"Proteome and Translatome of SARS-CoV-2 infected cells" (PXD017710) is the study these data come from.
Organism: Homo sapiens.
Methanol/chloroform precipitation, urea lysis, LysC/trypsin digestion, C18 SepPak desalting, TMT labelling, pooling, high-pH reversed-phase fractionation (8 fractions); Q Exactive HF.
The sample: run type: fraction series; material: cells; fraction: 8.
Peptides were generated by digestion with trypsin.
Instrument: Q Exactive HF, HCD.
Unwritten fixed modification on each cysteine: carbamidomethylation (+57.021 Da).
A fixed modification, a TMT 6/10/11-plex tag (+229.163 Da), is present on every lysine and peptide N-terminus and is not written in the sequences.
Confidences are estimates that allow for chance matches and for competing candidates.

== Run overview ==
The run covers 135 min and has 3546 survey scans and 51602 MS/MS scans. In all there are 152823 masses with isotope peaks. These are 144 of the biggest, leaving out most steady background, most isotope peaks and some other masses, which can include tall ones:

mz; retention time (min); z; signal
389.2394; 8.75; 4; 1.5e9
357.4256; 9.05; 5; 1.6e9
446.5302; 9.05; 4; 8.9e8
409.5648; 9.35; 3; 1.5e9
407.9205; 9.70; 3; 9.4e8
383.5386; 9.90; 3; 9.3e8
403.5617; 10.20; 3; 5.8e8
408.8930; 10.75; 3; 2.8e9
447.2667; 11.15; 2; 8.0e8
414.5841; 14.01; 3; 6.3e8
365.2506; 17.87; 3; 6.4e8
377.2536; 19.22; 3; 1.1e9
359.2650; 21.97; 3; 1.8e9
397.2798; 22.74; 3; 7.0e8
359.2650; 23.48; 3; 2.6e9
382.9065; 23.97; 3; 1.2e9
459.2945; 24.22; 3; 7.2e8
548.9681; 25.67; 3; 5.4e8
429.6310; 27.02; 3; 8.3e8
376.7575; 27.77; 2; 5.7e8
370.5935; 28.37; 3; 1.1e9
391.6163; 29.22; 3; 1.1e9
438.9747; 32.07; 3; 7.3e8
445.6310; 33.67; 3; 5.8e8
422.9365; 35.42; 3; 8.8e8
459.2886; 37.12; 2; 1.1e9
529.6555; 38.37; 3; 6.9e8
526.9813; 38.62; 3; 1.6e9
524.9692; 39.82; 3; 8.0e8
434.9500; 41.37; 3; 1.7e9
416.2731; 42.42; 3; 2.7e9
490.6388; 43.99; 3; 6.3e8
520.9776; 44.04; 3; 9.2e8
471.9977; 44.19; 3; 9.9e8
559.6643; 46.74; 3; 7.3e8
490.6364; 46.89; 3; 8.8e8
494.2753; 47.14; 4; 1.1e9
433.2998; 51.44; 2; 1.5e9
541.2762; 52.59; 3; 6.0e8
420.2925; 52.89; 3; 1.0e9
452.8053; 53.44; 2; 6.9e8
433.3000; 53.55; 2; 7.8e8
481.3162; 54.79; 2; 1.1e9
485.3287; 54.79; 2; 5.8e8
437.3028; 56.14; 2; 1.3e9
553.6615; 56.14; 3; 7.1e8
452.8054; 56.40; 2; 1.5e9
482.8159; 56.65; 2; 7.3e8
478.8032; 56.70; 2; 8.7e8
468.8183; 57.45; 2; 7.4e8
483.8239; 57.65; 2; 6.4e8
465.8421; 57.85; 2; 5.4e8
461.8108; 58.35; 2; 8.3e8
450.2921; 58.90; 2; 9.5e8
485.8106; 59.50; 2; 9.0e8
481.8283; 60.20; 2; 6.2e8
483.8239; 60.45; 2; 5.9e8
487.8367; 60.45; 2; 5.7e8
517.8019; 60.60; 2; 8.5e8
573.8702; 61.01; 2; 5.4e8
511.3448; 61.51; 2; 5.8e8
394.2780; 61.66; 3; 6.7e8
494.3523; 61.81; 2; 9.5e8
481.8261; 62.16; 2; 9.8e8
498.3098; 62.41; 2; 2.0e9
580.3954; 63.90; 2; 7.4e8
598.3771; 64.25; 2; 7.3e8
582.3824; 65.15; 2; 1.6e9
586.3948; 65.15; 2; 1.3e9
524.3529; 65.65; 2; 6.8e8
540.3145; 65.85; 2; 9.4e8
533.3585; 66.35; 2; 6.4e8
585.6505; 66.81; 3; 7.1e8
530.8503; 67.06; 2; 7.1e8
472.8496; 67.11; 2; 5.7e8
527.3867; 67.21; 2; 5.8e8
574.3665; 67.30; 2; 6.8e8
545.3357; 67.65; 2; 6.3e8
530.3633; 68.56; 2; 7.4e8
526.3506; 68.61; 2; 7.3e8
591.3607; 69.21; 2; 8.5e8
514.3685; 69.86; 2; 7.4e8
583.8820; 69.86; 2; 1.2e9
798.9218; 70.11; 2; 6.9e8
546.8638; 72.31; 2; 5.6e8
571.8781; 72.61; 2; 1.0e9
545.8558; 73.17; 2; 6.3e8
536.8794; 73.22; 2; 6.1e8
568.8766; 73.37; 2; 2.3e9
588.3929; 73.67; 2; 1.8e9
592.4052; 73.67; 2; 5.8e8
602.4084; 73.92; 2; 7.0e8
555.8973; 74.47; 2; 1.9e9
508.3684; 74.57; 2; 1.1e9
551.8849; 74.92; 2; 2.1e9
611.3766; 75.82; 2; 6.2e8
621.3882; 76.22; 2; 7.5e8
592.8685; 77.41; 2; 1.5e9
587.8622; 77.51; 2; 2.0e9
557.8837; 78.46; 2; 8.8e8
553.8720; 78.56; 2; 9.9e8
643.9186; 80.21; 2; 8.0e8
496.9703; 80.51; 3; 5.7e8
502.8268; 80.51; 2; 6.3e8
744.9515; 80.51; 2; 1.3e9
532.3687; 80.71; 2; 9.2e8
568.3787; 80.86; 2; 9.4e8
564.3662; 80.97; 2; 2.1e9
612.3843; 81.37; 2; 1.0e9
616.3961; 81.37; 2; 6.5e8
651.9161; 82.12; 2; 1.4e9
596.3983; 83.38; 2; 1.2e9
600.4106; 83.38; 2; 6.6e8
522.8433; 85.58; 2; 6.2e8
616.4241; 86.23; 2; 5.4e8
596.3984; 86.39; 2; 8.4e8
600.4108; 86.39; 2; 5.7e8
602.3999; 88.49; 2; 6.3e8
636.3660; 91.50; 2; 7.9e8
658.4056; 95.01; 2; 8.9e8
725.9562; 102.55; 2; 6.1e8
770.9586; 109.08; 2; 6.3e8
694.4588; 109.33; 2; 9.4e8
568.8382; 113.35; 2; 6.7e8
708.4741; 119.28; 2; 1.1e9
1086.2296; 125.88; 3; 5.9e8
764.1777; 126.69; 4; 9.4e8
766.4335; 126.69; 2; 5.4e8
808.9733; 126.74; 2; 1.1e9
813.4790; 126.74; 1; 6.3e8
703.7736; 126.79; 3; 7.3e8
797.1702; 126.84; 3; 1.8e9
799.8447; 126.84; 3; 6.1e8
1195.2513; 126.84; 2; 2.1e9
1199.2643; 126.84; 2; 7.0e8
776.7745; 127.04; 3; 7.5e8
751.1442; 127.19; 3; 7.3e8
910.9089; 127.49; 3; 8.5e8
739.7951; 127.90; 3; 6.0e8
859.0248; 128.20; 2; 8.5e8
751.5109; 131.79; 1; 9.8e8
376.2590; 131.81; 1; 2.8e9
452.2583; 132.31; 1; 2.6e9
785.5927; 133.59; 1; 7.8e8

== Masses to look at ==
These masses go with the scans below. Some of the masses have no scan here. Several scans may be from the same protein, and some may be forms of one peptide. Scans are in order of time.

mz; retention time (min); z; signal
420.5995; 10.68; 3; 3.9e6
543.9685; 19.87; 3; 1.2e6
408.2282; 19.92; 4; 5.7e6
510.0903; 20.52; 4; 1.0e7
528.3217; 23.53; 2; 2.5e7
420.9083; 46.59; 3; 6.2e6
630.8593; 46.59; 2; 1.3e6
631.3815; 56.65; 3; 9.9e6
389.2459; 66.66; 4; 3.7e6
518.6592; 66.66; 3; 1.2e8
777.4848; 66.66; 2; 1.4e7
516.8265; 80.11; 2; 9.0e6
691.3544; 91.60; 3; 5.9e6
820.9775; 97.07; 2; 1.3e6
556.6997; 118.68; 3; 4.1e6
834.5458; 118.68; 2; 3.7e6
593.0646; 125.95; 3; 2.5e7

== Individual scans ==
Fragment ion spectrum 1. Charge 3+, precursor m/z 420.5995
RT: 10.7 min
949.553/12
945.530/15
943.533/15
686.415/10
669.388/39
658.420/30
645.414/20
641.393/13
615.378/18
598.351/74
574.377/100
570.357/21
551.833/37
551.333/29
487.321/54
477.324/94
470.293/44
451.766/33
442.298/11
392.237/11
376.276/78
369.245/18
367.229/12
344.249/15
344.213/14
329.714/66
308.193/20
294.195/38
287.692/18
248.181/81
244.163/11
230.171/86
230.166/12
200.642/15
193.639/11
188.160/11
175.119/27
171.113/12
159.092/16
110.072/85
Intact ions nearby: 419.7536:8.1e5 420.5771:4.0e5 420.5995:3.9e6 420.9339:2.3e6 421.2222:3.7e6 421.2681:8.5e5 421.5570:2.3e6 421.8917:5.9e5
Candidates, best first: {"RTQAPTK": "99%"}
Source protein: Large ribosomal subunit protein eL29 (RPL29, P47914)
Matched peaks: 193.639: b(1)(2+), 230.171: tag ion, 244.163: b(2)(2+), 287.692: y(3)(2+), 308.193: b(3)(2+), 376.276: y(1), 392.237: b(5)(2+), 470.293: b(2)-NH3, 477.324: y(2), 487.321: b(2), 574.377: y(3), 598.351: b(3)-NH3, 615.378: b(3), 645.414: y(4), 658.420: a(4), 669.388: b(4)-NH3, 686.415: b(4)

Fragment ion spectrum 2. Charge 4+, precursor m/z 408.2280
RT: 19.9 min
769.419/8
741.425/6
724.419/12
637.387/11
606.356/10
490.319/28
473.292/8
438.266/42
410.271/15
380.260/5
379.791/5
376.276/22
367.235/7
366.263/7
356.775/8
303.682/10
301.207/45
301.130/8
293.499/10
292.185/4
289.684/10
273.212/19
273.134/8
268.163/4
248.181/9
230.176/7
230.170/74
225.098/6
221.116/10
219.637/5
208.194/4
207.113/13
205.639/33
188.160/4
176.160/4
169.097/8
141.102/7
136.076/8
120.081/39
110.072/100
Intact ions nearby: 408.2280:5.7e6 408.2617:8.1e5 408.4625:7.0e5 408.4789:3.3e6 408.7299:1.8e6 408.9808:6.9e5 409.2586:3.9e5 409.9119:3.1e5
Candidates, best first: {"AHPAYHSFNK": "99%"}
Source protein: Conserved oligomeric Golgi complex subunit 2 (COG2, Q14746)
Matched peaks: 110.072: immonium H, 120.081: immonium F, 136.076: immonium Y, 141.102: internal-PA-CO, 169.097: internal-PA, 219.637: b(2)(2+), 225.098: internal-HS, 230.170: tag ion, 268.163: b(3)(2+), 273.134: internal-YH-CO, 273.212: a(1), 301.130: internal-YH, 301.207: b(1), 303.682: b(4)(2+), 376.276: y(1), 410.271: a(2), 438.266: b(2), 473.292: y(2)-NH3, 490.319: y(2), 606.356: b(4), 637.387: y(3), 724.419: y(4), 741.425: a(5), 769.419: b(5)

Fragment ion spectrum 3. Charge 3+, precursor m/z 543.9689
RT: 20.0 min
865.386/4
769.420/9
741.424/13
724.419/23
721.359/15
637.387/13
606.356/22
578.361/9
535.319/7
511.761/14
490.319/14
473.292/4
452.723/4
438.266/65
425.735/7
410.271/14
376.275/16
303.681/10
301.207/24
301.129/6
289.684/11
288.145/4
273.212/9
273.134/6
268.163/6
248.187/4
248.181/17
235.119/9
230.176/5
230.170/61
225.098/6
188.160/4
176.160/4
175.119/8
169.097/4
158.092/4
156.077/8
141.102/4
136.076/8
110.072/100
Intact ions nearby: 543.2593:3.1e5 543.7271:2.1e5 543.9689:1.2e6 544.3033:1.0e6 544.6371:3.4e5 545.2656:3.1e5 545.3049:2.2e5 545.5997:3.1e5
Same neutral mass as scan 2, in a different charge state and at about the same time. Recurring here: scan 2's b(3)(2+), b(4), b(4)(2+), b(5), y(1), y(2), y(3) and y(4).
Candidates, best first: {"AHPAYHSFNK": "99%"}
Source protein: Conserved oligomeric Golgi complex subunit 2 (COG2, Q14746)
Matched peaks: 110.072: immonium H, 136.076: immonium Y, 141.102: internal-PA-CO, 169.097: internal-PA, 225.098: internal-HS, 230.170: tag ion, 235.119: internal-HP, 268.163: b(3)(2+), 273.134: internal-YH-CO, 273.212: a(1), 301.129: internal-YH, 301.207: b(1), 303.681: b(4)(2+), 376.275: y(1), 410.271: a(2), 438.266: b(2), 473.292: y(2)-NH3, 490.319: y(2), 535.319: b(3), 578.361: a(4), 606.356: b(4), 637.387: y(3), 724.419: y(4), 741.424: a(5), 769.420: b(5)

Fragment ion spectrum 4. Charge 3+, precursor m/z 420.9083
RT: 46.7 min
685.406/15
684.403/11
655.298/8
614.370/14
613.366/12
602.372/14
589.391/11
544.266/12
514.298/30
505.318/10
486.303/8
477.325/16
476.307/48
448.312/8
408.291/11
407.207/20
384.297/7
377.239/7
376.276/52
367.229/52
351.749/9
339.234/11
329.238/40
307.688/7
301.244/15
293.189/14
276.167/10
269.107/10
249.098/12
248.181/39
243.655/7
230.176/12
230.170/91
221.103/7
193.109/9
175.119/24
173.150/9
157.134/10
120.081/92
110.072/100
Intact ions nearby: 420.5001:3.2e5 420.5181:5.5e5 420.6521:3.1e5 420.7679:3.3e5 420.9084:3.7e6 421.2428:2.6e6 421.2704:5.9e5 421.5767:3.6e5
Candidates, best first: {"VFLQHMTR": "99%"}
Source protein: Endoplasmic reticulum metallopeptidase 1 (ERMP1, Q7Z2K6)
Matched peaks: 110.072: immonium H, 120.081: immonium F, 175.119: y(1), 230.170: tag ion, 269.107: internal-HM, 276.167: y(2), 301.244: a(1), 329.238: b(1), 407.207: y(3), 448.312: a(2), 476.307: b(2), 544.266: y(4), 589.391: b(3), 655.298: y(5)-NH3

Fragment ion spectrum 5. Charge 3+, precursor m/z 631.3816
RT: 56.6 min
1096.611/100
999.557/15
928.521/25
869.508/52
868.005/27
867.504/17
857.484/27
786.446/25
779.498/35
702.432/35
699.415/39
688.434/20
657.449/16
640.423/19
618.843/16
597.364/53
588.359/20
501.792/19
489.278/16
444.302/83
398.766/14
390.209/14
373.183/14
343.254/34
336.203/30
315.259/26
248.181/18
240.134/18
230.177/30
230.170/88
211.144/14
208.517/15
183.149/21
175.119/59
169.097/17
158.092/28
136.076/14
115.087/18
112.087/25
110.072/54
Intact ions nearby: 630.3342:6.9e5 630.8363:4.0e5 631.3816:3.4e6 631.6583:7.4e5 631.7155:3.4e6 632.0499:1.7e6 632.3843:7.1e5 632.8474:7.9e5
Candidates, best first: {"LTPVRPAAASPIVSGAR": "99%"}
Source protein: Lysine-specific demethylase 2A (KDM2A, Q9Y2K7)
Matched peaks: 112.087: immonium R-NH3, 158.092: y(1)-NH3, 169.097: internal-PA, 175.119: y(1), 183.149: internal-PI-CO, 211.144: internal-PI, 230.170: tag ion, 240.134: internal-PAA, 315.259: a(1), 343.254: b(1), 373.183: y(4)-NH3, 390.209: y(4), 398.766: b(5)(2+), 444.302: b(2), 489.278: y(5), 588.359: b(10)-H2O(2+), 597.364: b(10)(2+), 640.423: b(4), 699.415: y(7), 702.432: b(12)(2+), 779.498: b(5)-NH3, 786.446: y(8), 857.484: y(9), 928.521: y(10), 999.557: y(11), 1096.611: y(12)

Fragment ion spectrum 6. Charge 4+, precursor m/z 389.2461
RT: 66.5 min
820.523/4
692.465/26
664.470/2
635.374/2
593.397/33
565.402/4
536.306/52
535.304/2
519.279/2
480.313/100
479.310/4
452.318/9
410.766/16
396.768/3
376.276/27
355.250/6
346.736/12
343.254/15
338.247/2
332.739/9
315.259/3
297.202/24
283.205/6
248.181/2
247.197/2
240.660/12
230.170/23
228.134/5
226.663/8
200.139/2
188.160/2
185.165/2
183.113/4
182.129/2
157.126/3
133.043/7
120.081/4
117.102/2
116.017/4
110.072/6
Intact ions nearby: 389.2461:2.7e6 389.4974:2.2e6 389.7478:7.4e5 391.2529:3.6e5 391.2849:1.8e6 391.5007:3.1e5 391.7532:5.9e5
Candidates, best first: {"LHIVQVVCK": "99%"}
Source protein: Chloride intracellular channel protein 1 (CLIC1, O00299)
Matched peaks: 110.072: immonium H, 133.043: immonium C(cam), 200.139: internal-VQ-CO, 228.134: internal-VQ, 230.170: tag ion, 240.660: b(2)(2+), 297.202: b(3)(2+), 315.259: a(1), 343.254: b(1), 346.736: b(4)(2+), 376.276: y(1), 410.766: b(5)(2+), 452.318: a(2), 480.313: b(2), 519.279: y(2)-NH3, 536.306: y(2), 565.402: a(3), 593.397: b(3), 635.374: y(3), 664.470: a(4), 692.465: b(4), 820.523: b(5)

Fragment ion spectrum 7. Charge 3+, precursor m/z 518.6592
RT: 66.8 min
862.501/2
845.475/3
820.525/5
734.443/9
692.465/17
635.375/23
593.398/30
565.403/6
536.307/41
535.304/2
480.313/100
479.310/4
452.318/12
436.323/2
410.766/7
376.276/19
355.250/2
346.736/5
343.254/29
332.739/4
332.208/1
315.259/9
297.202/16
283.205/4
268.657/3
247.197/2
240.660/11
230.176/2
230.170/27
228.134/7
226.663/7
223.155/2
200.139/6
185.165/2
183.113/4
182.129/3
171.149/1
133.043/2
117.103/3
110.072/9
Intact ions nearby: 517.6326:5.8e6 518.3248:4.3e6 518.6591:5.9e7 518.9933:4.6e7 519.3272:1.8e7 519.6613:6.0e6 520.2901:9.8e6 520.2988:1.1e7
The same neutral mass as scan 6, in a different charge state and at about the same time. The peaks in common include scan 6's b(3)(2+), b(4), b(4)(2+), b(5), b(5)(2+), y(1), y(2) and y(3).
Candidates, best first: {"LHIVQVVCK": "99%"}
Source protein: Chloride intracellular channel protein 1 (CLIC1, O00299)
Matched peaks: 110.072: immonium H, 133.043: immonium C(cam), 200.139: internal-VQ-CO, 228.134: internal-VQ, 230.170: tag ion, 240.660: b(2)(2+), 268.657: y(2)(2+), 297.202: b(3)(2+), 315.259: a(1), 343.254: b(1), 346.736: b(4)(2+), 376.276: y(1), 410.766: b(5)(2+), 452.318: a(2), 480.313: b(2), 536.307: y(2), 565.403: a(3), 593.398: b(3), 635.375: y(3), 692.465: b(4), 734.443: y(4), 820.525: b(5), 845.475: y(5)-NH3, 862.501: y(5)

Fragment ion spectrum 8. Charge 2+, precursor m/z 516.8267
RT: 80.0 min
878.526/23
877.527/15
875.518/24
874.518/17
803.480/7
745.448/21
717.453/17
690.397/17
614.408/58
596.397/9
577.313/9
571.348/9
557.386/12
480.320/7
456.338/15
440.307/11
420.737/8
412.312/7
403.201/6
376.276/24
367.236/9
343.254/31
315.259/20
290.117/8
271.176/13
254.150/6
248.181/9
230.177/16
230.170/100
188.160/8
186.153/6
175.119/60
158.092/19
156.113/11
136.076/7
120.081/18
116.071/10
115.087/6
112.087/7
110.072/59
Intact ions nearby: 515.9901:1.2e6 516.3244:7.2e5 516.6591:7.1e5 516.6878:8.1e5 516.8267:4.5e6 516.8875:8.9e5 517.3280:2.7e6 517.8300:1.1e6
Candidates, best first: {"ILTGMLR": "99%"}
Source protein: Vesicle transport through interaction with t-SNAREs homolog 1A (VTI1A, Q96AJ9)
Matched peaks: 112.087: immonium R-NH3, 158.092: y(1)-NH3, 175.119: y(1), 230.170: tag ion, 271.176: y(2)-NH3, 290.117: internal-TGM, 315.259: a(1), 343.254: b(1), 403.201: internal-LTGM, 456.338: b(2), 557.386: b(3), 577.313: y(5), 596.397: b(4)-H2O, 614.408: b(4), 690.397: y(6), 717.453: a(5), 745.448: b(5)

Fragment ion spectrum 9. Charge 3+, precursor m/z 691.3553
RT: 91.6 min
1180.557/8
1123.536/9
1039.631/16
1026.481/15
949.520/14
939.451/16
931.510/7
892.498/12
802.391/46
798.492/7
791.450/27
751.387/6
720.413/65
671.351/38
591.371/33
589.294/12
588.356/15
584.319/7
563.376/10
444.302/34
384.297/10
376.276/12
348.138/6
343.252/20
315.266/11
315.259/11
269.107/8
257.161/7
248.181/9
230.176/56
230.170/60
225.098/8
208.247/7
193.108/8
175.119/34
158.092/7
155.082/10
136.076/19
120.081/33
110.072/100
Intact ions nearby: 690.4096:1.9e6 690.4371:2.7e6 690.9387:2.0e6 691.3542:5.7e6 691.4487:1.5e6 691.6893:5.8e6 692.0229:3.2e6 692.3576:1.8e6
Candidates, best first: {"LTFEATGPSHMSFYVR": "99%"}
Source protein: Endoplasmic reticulum metallopeptidase 1 (ERMP1, Q7Z2K6)
Matched peaks: 110.072: immonium H, 120.081: immonium F, 136.076: immonium Y, 155.082: internal-GP, 158.092: y(1)-NH3, 175.119: y(1), 225.098: internal-SH, 230.170: tag ion, 257.161: y(2)-NH3, 269.107: internal-HM, 315.259: a(1), 343.252: b(1), 444.302: b(2), 563.376: a(3), 584.319: y(4), 591.371: b(3), 671.351: y(5), 720.413: b(4), 791.450: b(5), 802.391: y(6), 892.498: b(6), 931.510: b(7)-H2O, 939.451: y(7), 949.520: b(7), 1026.481: y(8), 1123.536: y(9), 1180.557: y(10)

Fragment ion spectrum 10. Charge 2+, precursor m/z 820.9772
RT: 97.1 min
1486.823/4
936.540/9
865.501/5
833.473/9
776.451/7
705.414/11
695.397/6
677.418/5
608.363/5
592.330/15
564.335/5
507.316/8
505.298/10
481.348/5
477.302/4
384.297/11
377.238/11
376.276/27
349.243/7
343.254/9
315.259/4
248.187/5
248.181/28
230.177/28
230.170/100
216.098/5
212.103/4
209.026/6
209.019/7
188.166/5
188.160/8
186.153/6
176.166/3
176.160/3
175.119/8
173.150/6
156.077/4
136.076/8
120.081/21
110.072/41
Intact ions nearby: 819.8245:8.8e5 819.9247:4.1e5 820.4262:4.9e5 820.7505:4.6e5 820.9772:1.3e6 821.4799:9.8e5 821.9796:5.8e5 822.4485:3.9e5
Candidates, best first: {"FQSIAGLSTMK": "99%"}
Source protein: Structural maintenance of chromosomes protein 6 (SMC6, Q96SB8)
Matched peaks: 120.081: immonium F, 230.170: tag ion, 349.243: a(1), 376.276: y(1), 377.238: b(1), 477.302: a(2), 505.298: b(2), 507.316: y(2), 564.335: a(3), 592.330: b(3), 608.363: y(3), 677.418: a(4), 695.397: y(4), 705.414: b(4), 776.451: b(5), 833.473: b(6), 865.501: y(6), 936.540: y(7)

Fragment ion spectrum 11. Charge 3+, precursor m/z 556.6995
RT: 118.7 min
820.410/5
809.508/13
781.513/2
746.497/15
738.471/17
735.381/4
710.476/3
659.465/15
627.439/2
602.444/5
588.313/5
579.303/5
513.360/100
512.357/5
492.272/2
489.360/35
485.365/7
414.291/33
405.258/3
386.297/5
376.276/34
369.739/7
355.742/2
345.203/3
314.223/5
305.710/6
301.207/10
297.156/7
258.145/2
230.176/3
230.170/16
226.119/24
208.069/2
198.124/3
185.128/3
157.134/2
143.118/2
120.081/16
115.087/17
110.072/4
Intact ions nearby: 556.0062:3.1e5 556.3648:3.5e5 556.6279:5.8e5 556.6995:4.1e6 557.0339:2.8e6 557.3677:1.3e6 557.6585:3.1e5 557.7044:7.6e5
Candidates, best first: {"AIVPQALSGIIK": "99%"}
Source protein: Lysine-specific demethylase 2A (KDM2A, Q9Y2K7)
Matched peaks: 157.134: internal-AL-CO, 185.128: internal-AL, 198.124: internal-PQ-CO, 226.119: internal-PQ, 230.170: tag ion, 258.145: internal-LSG, 297.156: internal-PQA, 301.207: b(1), 376.276: y(1), 386.297: a(2), 414.291: b(2), 485.365: a(3), 489.360: y(2), 513.360: b(3), 602.444: y(3), 659.465: y(4), 710.476: a(5), 738.471: b(5), 746.497: y(5), 781.513: a(6), 809.508: b(6)

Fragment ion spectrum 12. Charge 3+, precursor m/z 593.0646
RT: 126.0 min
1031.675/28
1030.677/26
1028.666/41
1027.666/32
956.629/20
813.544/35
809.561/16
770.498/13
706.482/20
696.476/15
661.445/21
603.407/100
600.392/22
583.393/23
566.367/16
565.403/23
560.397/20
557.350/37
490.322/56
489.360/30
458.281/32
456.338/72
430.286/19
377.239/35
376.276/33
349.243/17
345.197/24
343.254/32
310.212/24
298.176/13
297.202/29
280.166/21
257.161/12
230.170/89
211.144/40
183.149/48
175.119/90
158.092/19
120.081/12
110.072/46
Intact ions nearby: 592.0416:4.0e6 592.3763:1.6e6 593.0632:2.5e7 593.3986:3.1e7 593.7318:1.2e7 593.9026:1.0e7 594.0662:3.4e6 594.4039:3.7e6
Candidates, best first: {"LLHLPLSLTALK": "99%"}
Source protein: Leucine-rich repeat-containing protein 1 (LRRC1, Q9BTT6)
Matched peaks: 110.072: immonium H, 230.170: tag ion, 280.166: internal-PLS-H2O, 297.202: b(3)(2+), 298.176: internal-PLS, 343.254: b(1), 376.276: y(1), 456.338: b(2), 489.360: y(2), 560.397: y(3), 565.403: a(3), 600.392: b(9)-H2O(2+), 661.445: y(4), 706.482: b(4), 956.629: y(7)-H2O

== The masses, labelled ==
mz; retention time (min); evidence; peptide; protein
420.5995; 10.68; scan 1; RTQAPTK; RPL29
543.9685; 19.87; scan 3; AHPAYHSFNK; COG2
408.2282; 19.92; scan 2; AHPAYHSFNK; COG2
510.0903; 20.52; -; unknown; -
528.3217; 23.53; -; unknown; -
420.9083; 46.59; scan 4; VFLQHMTR; ERMP1
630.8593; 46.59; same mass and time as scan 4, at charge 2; VFLQHMTR; ERMP1
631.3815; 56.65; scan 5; LTPVRPAAASPIVSGAR; KDM2A
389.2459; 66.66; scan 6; LHIVQVVCK; CLIC1
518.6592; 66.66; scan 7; LHIVQVVCK; CLIC1
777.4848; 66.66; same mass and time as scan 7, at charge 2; LHIVQVVCK; CLIC1
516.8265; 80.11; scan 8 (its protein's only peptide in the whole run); ILTGMLR; VTI1A (rests on one peptide)
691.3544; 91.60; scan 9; LTFEATGPSHMSFYVR; ERMP1
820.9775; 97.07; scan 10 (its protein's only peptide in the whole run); FQSIAGLSTMK; SMC6 (rests on one peptide)
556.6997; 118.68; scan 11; AIVPQALSGIIK; KDM2A
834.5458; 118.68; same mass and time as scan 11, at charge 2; AIVPQALSGIIK; KDM2A
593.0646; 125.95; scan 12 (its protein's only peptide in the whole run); LLHLPLSLTALK; LRRC1 (rests on one peptide)

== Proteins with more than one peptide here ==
- Scans 4 and 9: 2 peptides of Endoplasmic reticulum metallopeptidase 1 (ERMP1, Q7Z2K6). These scans cover residues 686-693 and 790-805 of its 904 residues.
- Scans 5 and 11: 2 peptides of Lysine-specific demethylase 2A (KDM2A, Q9Y2K7). These scans cover residues 549-565 and 940-951 of its 1162 residues.